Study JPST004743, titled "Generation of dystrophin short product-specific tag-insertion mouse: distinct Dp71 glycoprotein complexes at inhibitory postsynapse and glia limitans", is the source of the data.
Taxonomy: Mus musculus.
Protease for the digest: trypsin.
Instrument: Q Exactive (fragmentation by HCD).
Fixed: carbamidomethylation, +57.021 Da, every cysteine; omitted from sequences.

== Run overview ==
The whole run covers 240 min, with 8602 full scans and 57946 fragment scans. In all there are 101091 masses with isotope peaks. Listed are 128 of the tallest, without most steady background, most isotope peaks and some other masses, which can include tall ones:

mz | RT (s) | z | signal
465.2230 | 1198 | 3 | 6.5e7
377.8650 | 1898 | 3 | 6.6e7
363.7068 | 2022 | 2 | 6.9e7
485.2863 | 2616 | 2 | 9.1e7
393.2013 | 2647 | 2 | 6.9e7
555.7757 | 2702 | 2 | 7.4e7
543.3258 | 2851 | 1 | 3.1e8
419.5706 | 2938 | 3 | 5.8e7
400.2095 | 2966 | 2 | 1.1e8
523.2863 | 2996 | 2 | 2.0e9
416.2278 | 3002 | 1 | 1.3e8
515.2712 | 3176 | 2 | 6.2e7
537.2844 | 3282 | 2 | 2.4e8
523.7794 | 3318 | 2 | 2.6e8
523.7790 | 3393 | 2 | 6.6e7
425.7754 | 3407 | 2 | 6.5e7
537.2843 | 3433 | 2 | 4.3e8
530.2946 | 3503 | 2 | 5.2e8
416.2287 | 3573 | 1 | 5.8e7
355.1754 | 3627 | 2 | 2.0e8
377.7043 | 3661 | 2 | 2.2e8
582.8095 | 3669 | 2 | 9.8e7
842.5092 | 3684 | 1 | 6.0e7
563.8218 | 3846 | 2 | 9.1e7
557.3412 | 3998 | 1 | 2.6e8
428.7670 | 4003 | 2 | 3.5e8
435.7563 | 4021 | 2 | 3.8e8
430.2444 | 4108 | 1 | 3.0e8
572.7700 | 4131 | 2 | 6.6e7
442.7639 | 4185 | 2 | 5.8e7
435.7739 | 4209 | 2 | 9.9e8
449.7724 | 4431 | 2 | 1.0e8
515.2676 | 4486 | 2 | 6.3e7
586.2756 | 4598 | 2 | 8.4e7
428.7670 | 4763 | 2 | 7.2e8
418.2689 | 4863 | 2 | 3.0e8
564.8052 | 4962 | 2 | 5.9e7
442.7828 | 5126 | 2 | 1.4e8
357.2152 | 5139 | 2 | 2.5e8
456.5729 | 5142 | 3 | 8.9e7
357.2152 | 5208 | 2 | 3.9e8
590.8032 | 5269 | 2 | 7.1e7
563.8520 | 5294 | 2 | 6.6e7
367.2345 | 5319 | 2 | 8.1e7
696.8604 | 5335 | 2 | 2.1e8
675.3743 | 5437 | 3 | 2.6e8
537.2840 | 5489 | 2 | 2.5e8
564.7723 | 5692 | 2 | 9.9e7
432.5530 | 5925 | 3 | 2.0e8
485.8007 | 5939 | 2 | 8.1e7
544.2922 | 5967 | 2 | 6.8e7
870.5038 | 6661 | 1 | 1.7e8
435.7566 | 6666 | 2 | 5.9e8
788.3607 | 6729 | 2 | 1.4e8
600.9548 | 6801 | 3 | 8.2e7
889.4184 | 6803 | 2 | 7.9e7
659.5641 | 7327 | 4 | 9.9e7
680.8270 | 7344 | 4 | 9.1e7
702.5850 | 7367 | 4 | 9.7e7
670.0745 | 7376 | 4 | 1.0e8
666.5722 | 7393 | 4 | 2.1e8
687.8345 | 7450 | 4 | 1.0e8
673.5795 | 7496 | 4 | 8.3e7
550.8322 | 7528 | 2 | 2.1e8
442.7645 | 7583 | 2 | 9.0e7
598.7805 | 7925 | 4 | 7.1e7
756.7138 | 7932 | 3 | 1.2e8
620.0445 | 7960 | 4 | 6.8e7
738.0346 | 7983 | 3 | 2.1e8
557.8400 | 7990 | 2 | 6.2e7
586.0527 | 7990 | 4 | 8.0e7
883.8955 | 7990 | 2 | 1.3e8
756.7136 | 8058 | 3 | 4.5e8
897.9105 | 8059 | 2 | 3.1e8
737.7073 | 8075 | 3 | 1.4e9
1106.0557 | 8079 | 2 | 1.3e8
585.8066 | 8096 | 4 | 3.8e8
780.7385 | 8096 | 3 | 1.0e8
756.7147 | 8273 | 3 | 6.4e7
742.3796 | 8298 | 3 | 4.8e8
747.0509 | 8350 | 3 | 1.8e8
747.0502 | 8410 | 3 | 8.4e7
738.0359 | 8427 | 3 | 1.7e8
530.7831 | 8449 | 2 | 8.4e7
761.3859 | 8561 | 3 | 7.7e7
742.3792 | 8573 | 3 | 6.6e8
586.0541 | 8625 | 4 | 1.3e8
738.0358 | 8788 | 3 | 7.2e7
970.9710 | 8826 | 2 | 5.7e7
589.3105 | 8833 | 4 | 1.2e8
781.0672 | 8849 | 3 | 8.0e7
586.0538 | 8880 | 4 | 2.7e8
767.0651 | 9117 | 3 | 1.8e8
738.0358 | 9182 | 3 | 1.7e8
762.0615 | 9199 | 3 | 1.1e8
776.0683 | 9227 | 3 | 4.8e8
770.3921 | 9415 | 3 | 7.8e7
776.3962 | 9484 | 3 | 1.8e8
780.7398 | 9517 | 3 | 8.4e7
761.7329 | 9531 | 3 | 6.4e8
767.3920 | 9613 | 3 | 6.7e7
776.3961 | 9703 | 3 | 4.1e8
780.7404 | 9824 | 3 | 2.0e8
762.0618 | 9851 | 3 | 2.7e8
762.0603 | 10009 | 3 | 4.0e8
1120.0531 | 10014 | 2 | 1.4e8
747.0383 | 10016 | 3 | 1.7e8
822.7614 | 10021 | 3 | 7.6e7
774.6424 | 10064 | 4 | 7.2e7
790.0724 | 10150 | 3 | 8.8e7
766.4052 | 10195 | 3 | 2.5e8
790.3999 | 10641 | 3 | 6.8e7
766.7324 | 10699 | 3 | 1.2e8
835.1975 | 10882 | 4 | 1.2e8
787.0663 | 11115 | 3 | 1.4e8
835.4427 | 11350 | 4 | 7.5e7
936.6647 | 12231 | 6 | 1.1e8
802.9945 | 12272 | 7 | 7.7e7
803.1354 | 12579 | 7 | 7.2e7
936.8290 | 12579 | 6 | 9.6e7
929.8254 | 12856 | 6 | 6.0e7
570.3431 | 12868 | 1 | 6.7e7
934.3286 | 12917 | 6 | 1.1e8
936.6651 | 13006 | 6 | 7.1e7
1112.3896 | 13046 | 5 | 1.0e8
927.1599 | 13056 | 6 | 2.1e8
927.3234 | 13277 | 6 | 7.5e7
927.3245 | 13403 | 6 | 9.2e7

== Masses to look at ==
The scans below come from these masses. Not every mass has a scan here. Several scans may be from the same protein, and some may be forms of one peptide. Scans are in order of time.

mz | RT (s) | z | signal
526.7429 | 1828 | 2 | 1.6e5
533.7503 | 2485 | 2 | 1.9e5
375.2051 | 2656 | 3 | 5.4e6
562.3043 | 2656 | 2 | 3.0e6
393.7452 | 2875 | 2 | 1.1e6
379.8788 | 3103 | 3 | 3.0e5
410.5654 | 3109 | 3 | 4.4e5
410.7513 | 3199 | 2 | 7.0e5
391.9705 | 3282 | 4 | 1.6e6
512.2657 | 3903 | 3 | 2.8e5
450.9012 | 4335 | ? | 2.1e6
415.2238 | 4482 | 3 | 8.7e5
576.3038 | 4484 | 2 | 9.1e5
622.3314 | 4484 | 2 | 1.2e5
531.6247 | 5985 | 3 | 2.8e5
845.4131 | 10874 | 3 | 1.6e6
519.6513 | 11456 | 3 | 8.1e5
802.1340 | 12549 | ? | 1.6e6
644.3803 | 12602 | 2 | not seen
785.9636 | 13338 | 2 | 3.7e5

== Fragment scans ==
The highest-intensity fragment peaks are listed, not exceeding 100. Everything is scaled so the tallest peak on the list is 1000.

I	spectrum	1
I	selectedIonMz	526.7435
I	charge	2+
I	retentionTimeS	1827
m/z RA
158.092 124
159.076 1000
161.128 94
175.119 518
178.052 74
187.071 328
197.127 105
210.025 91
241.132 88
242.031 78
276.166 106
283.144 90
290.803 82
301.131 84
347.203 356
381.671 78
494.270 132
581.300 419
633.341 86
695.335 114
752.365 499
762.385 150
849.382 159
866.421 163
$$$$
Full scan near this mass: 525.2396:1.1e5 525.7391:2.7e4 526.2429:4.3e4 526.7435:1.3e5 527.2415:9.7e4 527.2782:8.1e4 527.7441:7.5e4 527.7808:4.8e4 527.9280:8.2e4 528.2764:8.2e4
Rank 1: DANGNSFATR - 0.99
Source protein: Small ribosomal subunit protein eS4 (Rps4x, P62702)
Interpreted peaks:
159.08 a2
175.12 y1
752.37 y7
581.30 y5
347.20 y3
187.07 b2
849.38 y8-NH3
494.27 y4
158.09 y1-NH3
276.17 y2

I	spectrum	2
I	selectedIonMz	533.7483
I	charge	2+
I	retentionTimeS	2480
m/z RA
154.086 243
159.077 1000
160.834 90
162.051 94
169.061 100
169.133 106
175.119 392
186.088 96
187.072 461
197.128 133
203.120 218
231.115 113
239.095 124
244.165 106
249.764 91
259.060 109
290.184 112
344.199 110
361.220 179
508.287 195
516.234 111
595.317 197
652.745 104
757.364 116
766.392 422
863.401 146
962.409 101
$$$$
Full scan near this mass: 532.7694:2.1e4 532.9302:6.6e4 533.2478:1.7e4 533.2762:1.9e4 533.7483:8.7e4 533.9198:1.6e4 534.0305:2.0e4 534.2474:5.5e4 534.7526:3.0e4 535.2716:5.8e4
Compared with scan 1, the neutral mass is about 14.01 Da heavier. The peaks in common include that scan's b2. Moved by the same mass: scan 1's y2 to 290.18, y3 to 361.22, y4 to 508.29, y5 to 595.32, y7 to 766.39.
Rank 1: DANGNSFATR[+14.0157] - 0.85
Source protein: Small ribosomal subunit protein eS4 (Rps4x, P62702)
Interpreted peaks:
159.08 a2
187.07 b2
766.39 y7
595.32 y5
508.29 y4
361.22 y3
863.40 y8-NH3
290.18 y2
344.20 y3-NH3
169.06 b2-H2O
186.09 int AN

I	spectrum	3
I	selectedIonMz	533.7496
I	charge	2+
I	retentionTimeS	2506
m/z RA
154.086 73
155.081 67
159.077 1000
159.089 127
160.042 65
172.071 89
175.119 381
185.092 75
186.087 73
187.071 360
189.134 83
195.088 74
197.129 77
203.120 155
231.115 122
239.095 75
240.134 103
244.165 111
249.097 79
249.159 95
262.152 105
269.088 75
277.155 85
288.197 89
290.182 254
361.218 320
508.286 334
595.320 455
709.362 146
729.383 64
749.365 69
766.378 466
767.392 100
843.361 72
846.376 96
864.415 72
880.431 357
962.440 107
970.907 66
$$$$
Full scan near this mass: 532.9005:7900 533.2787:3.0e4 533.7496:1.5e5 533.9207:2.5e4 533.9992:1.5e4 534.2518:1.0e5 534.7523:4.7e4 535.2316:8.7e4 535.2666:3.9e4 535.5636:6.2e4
The same precursor as scan 2 and at about the same time. The peaks in common include scan 2's b2, y2, y3, y4, y5 and y7.
Rank 1: DANGNSFATR[+14.0157] - 0.90
Source protein: Small ribosomal subunit protein eS4 (Rps4x, P62702)
Interpreted peaks:
159.08 a2
766.38 y7
595.32 y5
187.07 b2
880.43 y8
508.29 y4
361.22 y3
290.18 y2
709.36 y6
172.07 int NG
189.13 y1
186.09 int AN

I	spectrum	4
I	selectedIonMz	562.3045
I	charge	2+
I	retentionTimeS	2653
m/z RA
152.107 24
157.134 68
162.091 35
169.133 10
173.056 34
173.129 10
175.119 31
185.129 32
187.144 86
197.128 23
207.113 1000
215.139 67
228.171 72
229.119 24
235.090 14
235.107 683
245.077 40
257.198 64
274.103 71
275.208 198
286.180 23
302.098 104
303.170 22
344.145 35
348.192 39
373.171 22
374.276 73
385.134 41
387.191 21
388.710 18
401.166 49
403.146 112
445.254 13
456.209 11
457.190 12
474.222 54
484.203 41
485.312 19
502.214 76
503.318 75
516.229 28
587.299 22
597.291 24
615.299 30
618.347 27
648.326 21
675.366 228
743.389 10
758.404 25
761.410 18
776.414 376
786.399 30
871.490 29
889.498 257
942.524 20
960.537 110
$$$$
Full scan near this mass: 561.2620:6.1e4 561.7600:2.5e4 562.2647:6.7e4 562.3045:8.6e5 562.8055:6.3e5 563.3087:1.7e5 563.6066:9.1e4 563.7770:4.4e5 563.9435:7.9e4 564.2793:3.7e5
Rank 1: YALTGDEVKK - 0.99
Source protein: Small ribosomal subunit protein eS4 (Rps4x, P62702)
Interpreted peaks:
207.11 a2
235.11 b2
776.41 y7
889.50 y8
675.37 y6
275.21 y2
403.15 int TGDE
960.54 y9
302.10 int GDE
187.14 int LT-CO
503.32 y4
374.28 y3
228.17 int VK
274.10 int TGD
157.13 int AL-CO
215.14 int LT
257.20 y2-H2O
401.17 int GDEV
245.08 int DE
348.19 b3
344.15 int DEV
173.06 int GD
185.13 int AL
871.49 y8-H2O
618.35 y5
758.40 y7-H2O
229.12 int EV
197.13 int LT-H2O
942.52 y9-H2O
485.31 y4-H2O
388.71 y7^2+
445.25 y8^2+

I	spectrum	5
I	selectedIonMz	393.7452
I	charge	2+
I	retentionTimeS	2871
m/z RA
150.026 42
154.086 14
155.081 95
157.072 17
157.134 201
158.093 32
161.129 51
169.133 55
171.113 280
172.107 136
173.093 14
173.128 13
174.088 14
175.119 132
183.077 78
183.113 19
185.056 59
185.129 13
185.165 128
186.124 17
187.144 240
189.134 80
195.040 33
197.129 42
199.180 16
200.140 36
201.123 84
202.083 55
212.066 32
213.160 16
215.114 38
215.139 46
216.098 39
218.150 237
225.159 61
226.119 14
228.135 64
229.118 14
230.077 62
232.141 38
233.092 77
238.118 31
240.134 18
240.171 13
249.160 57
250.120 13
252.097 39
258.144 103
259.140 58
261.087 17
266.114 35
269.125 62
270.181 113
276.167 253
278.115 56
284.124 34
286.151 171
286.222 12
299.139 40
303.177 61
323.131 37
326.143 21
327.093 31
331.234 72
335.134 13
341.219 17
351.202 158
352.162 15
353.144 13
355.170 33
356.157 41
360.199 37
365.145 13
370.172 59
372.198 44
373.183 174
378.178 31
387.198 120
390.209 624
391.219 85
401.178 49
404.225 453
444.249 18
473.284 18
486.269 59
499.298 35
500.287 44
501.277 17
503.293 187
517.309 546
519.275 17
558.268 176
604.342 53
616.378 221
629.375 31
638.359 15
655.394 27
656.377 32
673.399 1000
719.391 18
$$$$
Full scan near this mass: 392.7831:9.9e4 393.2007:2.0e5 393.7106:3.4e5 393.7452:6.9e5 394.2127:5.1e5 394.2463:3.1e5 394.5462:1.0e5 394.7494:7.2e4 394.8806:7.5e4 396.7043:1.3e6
Rank 1: IGVITNR[+14.0157] - 0.85
Source protein: Small ribosomal subunit protein eS4 (Rps4x, P62702)
Interpreted peaks:
673.40 y6
517.31 y4
404.23 y3
171.11 b2
616.38 y5
286.15 y2-NH3
172.11 y1-NH3
387.20 y3-NH3
270.18 b3
189.13 y1
303.18 y2
500.29 y4-NH3
499.30 y4-H2O
656.38 y6-NH3
655.39 y6-H2O

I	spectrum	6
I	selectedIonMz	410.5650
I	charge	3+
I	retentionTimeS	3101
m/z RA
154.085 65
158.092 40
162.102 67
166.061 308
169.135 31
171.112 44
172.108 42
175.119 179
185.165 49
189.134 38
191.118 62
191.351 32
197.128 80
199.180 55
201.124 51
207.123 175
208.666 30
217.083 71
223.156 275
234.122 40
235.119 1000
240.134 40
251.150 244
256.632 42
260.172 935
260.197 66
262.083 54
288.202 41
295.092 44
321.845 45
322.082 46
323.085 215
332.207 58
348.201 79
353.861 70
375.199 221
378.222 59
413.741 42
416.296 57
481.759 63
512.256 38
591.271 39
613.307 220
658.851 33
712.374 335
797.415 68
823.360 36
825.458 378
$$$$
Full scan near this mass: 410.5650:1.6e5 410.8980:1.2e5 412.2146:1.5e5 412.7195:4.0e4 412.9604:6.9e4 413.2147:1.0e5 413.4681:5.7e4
Rank 1: GIPHLVTHDAR[+14.0157] - 0.80
Source protein: Small ribosomal subunit protein eS4 (Rps4x, P62702), if the peptide is right
Interpreted peaks:
260.17 y2
825.46 y7
712.37 y6
375.20 y3
613.31 y5
348.20 int IPH
353.86 y9^3+
481.76 y8^2+
171.11 b2
172.11 y1-NH3
256.63 y4^2+
512.26 y4
189.13 y1

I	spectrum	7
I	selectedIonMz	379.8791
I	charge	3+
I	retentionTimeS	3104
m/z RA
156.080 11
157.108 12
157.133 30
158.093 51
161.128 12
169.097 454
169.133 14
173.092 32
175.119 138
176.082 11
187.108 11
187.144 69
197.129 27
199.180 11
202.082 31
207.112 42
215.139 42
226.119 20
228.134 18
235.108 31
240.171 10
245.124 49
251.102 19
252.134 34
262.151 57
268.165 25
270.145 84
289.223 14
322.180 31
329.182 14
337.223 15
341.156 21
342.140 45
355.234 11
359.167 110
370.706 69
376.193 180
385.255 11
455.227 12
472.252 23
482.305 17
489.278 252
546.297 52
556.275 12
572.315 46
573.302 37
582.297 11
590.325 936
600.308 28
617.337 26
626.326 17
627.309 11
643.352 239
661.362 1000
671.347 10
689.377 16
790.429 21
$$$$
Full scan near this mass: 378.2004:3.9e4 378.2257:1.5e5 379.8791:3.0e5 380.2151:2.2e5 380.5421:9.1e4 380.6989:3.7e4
Rank 1: none found

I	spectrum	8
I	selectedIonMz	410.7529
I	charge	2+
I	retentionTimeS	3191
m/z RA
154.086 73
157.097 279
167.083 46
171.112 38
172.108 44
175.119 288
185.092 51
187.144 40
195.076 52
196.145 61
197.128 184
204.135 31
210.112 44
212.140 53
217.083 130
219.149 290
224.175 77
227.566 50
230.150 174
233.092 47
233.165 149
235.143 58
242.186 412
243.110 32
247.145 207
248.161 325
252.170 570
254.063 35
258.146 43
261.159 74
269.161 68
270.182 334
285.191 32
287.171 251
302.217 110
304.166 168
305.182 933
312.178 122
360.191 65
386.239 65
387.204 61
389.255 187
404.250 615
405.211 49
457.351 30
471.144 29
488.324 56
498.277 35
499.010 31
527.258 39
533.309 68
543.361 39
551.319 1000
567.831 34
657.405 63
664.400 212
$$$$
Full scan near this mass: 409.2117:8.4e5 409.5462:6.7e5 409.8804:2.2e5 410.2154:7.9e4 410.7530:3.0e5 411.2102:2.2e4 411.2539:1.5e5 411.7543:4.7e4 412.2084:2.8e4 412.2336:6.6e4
Rank 1: [+27.9949]-KIFVGTK - 0.70 / K[+27.9949]IFVGTK - 0.20
Source protein: Small ribosomal subunit protein eS4 (Rps4x, P62702)
Interpreted peaks (best match):
551.32 y5
305.18 y3
404.25 y4
252.17 b2-H2O
242.19 a2
270.18 b2
248.16 y2
219.15 int FV-CO
157.10 b1
287.17 b5^2+
664.40 y6
247.15 int FV
389.26 a3
230.15 y2-H2O
304.17 int FVG
233.17 int IF-CO
261.16 int IF
533.31 y5-H2O
386.24 y4-H2O
405.21 int FVGT
258.15 int VGT

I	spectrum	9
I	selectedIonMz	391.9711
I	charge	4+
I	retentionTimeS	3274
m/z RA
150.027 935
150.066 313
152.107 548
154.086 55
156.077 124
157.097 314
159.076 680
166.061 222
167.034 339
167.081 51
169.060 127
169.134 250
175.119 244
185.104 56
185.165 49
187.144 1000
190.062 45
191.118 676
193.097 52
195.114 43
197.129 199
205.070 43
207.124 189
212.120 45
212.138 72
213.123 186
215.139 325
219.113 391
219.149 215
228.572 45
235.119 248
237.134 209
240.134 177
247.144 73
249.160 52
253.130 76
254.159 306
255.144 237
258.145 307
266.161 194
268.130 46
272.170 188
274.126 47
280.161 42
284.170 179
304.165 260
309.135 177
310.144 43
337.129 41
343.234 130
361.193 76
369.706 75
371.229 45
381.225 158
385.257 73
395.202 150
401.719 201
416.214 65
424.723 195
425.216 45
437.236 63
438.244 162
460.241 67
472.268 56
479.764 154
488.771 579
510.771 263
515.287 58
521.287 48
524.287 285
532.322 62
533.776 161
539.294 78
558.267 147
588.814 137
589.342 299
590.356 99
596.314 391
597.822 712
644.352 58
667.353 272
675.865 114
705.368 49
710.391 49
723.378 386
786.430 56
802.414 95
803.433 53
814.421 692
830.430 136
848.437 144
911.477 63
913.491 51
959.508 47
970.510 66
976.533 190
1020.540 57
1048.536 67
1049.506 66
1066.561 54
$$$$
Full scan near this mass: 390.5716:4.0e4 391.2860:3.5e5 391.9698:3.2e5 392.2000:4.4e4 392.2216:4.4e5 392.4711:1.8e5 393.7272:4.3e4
Rank 1: LTGVFAPRPSTGPHK - 0.99
Source protein: Small ribosomal subunit protein eS4 (Rps4x, P62702)
Interpreted peaks:
187.14 a2
597.82 y11^2+
191.12 y3^2+
488.77 y9^2+
596.31 int PRPSTG
723.38 y7
215.14 b2
258.15 int TGV
524.29 y10^2+
667.35 y13-NH3^2+
304.17 int GVF
197.13 b2-H2O
266.16 y2-H2O
976.53 y9
284.17 y2
240.13 int TGV-H2O
438.24 y4
381.23 y3
479.76 y9-H2O^2+
588.81 y11-H2O^2+
343.23 a4
675.87 y13^2+
539.29 y5
515.29 y10-H2O^2+
472.27 int FAPR
705.37 y7-H2O
521.29 y5-H2O
959.51 y9-NH3
371.23 b4

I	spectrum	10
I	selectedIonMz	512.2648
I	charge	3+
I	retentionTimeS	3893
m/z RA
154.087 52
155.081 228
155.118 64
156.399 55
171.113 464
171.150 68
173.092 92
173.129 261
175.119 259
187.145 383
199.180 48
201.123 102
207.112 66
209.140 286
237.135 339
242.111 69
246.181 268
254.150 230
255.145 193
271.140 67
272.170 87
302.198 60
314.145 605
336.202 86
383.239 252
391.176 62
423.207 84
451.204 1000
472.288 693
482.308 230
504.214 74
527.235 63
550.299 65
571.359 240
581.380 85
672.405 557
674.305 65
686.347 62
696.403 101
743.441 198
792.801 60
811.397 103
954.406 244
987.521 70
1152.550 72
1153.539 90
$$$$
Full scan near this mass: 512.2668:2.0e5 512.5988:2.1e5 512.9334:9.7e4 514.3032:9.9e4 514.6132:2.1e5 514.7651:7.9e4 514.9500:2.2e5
Rank 1: [+27.9949]-ERHPGSFDVVHVK - 0.50
Source protein: Small ribosomal subunit protein eS4 (Rps4x, P62702), if the peptide is right
Interpreted peaks:
451.20 b3
314.15 b2
246.18 y2
383.24 y3
954.41 b8
482.31 y4
696.40 y6
336.20 int VVH
581.38 y5
423.21 a3
1152.55 b10
987.52 y9
242.11 int PGS
674.31 b6-H2O
527.24 b9^2+

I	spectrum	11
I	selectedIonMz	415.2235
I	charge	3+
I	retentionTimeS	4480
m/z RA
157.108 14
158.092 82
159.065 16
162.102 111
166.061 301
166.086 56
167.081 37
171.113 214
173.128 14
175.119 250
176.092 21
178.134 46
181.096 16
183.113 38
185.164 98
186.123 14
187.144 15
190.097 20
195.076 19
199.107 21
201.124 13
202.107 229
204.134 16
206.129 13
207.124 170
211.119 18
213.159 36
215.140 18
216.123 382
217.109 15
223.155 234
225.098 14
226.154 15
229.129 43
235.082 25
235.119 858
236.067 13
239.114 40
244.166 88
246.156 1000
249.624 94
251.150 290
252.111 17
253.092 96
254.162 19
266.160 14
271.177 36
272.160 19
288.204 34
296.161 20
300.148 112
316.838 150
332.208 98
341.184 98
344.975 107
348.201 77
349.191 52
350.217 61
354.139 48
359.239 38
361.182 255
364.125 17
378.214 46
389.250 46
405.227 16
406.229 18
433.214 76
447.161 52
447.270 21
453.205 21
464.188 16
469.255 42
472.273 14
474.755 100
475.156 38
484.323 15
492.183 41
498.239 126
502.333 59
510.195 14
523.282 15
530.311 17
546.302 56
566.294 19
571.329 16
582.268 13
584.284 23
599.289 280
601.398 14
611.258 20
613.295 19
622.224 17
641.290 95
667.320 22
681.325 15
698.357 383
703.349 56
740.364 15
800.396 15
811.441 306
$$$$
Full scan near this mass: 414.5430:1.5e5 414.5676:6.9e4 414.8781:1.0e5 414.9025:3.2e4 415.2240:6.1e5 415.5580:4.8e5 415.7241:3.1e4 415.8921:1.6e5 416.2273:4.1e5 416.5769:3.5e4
Rank 1: [+27.9949]-GIPHLVTHDAR - 0.85
Source protein: Small ribosomal subunit protein eS4 (Rps4x, P62702)
Interpreted peaks:
246.16 y2
235.12 int PH
698.36 y6
811.44 y7
251.15 int HL
599.29 y5
361.18 y3
175.12 y1
223.16 int HL-CO
171.11 a2
207.12 int PH-CO
316.84 y8^3+
498.24 y4
300.15 y5^2+
474.76 y8^2+
185.16 int LV-CO
253.09 int HD
249.62 y4^2+
158.09 y1-NH3
348.20 int IPH
433.21 b4
350.22 int HLV
546.30 b5
349.19 y9^3+
354.14 int THD
229.13 y2-NH3
239.11 int TH
183.11 int VT-H2O
213.16 int LV
447.27 int PHLV
199.11 b2
296.16 b3
211.12 int TH-CO
406.23 y7^2+
181.10 y3^2+
405.23 a4
217.11 b4^2+
523.28 y9^2+
681.33 y6-NH3
157.11 y1-H2O
173.13 int VT-CO
225.10 int HD-CO
582.27 y5-NH3
201.12 int VT

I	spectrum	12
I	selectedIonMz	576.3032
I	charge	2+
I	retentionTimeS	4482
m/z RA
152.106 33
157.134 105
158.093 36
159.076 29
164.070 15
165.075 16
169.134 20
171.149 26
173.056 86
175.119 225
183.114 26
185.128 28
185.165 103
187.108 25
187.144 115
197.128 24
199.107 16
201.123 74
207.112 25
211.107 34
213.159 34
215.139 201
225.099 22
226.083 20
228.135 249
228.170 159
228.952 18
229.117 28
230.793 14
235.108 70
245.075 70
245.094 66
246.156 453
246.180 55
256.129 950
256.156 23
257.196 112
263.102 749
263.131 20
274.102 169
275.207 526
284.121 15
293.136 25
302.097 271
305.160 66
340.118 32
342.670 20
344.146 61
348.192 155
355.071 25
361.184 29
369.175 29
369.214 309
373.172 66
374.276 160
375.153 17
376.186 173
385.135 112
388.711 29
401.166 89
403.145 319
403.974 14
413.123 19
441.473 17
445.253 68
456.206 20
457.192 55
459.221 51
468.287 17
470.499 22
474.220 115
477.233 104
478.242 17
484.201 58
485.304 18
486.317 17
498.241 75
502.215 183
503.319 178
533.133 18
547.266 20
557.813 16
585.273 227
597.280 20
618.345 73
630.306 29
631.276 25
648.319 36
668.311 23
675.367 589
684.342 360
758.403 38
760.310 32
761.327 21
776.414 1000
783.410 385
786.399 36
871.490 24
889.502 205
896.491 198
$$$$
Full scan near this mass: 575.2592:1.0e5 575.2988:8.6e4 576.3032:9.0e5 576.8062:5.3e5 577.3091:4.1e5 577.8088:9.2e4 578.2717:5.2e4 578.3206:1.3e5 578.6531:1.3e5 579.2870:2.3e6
Against scan 4, the neutral mass is about 28.00 Da heavier. The peaks in common include scan 4's y3, y4, y5, y6, y7, y7^2+, y8 and y8^2+. Shifted by that mass: scan 4's b2 to 263.10, b3 to 376.19.
Rank 1: [+27.9949]-YALTGDEVKK - 0.85
Source protein: Small ribosomal subunit protein eS4 (Rps4x, P62702)
Interpreted peaks:
776.41 y7
263.10 b2
675.37 y6
275.21 y2
403.15 int TGDE
302.10 int GDE
889.50 y8
503.32 y4
376.19 b3
274.10 int TGD
374.28 y3
348.19 a3
257.20 y2-H2O
477.23 b4
401.17 int GDEV
618.35 y5
235.11 a2
445.25 y8^2+
245.09 b2-H2O
344.15 int DEV
459.22 b4-H2O
758.40 y7-H2O
760.31 b7-H2O
388.71 y7^2+
631.28 b6-H2O
871.49 y8-H2O
485.30 y4-H2O
164.07 a1

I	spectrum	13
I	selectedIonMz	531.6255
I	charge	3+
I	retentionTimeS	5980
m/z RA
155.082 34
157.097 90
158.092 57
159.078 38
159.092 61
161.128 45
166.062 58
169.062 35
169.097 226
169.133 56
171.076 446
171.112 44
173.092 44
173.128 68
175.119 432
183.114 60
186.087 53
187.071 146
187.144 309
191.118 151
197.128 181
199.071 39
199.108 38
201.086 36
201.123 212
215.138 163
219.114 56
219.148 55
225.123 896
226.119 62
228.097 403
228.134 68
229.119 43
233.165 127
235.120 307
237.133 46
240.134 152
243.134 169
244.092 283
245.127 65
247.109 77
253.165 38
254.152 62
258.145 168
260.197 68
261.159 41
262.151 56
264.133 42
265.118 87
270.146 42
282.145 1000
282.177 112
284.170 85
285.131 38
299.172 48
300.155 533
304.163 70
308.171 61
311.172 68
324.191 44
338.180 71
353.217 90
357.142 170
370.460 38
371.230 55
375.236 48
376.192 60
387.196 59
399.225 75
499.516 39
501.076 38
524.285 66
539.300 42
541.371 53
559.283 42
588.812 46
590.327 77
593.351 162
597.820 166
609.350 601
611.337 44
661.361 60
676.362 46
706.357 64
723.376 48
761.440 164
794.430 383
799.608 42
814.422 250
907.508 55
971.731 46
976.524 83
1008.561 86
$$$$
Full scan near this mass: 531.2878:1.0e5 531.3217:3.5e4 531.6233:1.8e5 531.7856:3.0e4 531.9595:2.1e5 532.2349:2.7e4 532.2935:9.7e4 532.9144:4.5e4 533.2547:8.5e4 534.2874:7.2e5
Relative to scan 9, this peptide measures about 28.00 Da heavier. Shared peaks include that scan's y2, y3^2+, y5, y7, y9, y10^2+ and y11^2+. Shifted by that mass: that scan's b2 to 243.13, b4 to 399.23.
Rank 1: [+27.9949]-LTGVFAPRPSTGPHK - 0.85
Source protein: Small ribosomal subunit protein eS4 (Rps4x, P62702)
Interpreted peaks:
282.15 b3-H2O
225.12 b2-H2O
300.16 b3
243.13 b2
258.15 int TGV
597.82 y11^2+
215.14 a2
240.13 int TGV-H2O
191.12 y3^2+
284.17 y2
976.52 y9
399.23 b4
304.16 int GVF
524.29 y10^2+
706.36 y7-NH3
371.23 a4
723.38 y7
588.81 y11-H2O^2+
270.15 y5^2+
539.30 y5

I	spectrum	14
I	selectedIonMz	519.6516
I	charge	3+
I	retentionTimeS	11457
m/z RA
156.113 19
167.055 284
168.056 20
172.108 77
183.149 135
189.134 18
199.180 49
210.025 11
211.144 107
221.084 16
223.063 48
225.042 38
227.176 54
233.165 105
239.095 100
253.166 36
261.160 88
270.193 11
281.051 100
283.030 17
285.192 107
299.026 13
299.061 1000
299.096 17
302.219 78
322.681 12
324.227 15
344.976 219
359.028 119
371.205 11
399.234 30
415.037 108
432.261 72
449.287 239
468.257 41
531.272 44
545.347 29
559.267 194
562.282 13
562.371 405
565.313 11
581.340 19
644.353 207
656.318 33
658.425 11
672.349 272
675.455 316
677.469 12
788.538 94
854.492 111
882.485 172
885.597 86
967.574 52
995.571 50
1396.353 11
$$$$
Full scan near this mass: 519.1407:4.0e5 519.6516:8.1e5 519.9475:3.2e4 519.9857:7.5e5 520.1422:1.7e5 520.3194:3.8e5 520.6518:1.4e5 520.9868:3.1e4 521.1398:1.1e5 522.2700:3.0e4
Rank 1: LRECLPLIIFLR[+14.0157] - 0.90
Source protein: Small ribosomal subunit protein eS4 (Rps4x, P62702)
Interpreted peaks:
562.37 y4
675.46 y5
672.35 b5
449.29 y3
644.35 a5
559.27 b4
882.49 b7
183.15 int LP-CO
854.49 a7
285.19 y2-NH3
211.14 int LP
233.17 int IF-CO
788.54 y6
261.16 int IF
885.60 y7
302.22 y2
172.11 y1-NH3
432.26 y3-NH3
227.18 int LI
967.57 a8
995.57 b8
199.18 int LI-CO
531.27 a4
253.17 b2-NH3
399.23 b3
545.35 y4-NH3
189.13 y1
324.23 int LPL
658.43 y5-NH3
270.19 b2

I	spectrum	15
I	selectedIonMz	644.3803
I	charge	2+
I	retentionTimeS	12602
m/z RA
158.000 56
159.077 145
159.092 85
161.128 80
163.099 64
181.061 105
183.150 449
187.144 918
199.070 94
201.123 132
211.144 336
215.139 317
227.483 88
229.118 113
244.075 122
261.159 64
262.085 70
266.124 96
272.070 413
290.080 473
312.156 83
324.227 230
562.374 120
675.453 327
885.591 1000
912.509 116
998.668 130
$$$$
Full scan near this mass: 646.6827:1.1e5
Rank 1: ECLPLIIFLR[+14.0157] - 0.35
Source protein: Small ribosomal subunit protein eS4 (Rps4x, P62702), if the peptide is right
Interpreted peaks:
885.59 y7
290.08 b2
183.15 int LP-CO
272.07 b2-H2O
211.14 int LP
675.45 y5
324.23 int LPL
998.67 y8
562.37 y4
262.09 a2
261.16 int IF

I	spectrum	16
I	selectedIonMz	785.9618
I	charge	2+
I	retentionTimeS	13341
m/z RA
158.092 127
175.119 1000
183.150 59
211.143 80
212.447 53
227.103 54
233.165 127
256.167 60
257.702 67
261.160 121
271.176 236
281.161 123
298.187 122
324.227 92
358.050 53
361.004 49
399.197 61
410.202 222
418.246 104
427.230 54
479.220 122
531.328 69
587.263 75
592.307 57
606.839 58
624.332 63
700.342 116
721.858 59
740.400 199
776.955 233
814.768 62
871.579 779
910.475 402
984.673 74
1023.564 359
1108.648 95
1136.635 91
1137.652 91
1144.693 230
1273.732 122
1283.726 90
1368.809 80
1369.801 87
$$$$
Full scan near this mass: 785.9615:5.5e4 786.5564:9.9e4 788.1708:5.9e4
Rank 1: [+27.9949]-LRECLPLIIFLR - 0.85
Source protein: Small ribosomal subunit protein eS4 (Rps4x, P62702)
Interpreted peaks:
175.12 y1
871.58 y7
910.48 b7
1023.56 b8
271.18 y2-NH3
776.96 prec-H2O^2+
1144.69 y9
410.20 b3-NH3
158.09 y1-NH3
233.17 int IF-CO
281.16 b2-NH3
298.19 b2
1273.73 y10
261.16 int IF
700.34 b5
418.25 y3-NH3
1108.65 a9
324.23 int LPL
1136.64 b9
1283.73 b10
211.14 int LP
587.26 b4
984.67 y8
531.33 y4-NH3
399.20 b6^2+
183.15 int LP-CO
427.23 b3

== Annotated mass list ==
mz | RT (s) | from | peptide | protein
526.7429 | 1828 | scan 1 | DANGNSFATR | Rps4x
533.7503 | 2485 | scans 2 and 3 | DANGNSFATR[+14.0157] | Rps4x
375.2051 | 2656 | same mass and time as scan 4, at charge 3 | YALTGDEVKK | Rps4x
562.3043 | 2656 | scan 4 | YALTGDEVKK | Rps4x
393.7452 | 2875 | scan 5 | IGVITNR[+14.0157] | Rps4x
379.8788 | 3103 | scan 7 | unlabelled | -
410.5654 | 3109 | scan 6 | GIPHLVTHDAR[+14.0157] (uncertain) | Rps4x, if the peptide is right
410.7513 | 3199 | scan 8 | [+27.9949]-KIFVGTK (site uncertain) | Rps4x
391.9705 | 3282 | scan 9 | LTGVFAPRPSTGPHK | Rps4x
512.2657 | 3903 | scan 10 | [+27.9949]-ERHPGSFDVVHVK (only a guess) | Rps4x, if the peptide is right
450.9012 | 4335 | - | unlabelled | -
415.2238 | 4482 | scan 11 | [+27.9949]-GIPHLVTHDAR | Rps4x
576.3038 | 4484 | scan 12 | [+27.9949]-YALTGDEVKK | Rps4x
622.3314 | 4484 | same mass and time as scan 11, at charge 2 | [+27.9949]-GIPHLVTHDAR | Rps4x
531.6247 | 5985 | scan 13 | [+27.9949]-LTGVFAPRPSTGPHK | Rps4x
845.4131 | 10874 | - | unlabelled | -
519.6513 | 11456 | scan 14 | LRECLPLIIFLR[+14.0157] | Rps4x
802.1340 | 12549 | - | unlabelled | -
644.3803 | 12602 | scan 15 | ECLPLIIFLR[+14.0157] (only a guess) | Rps4x, if the peptide is right
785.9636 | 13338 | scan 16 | [+27.9949]-LRECLPLIIFLR | Rps4x

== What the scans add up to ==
- Scans 1, 2, 3, 4, 5, 8, 9, 11, 12, 13, 14 and 16: 7 peptides of Small ribosomal subunit protein eS4 (Rps4x, P62702). These scans cover residues 23-49, 54-63, 128-145, 192-198 and 212-221 of its 263 residues. Scans 6, 10 and 15 may belong here too.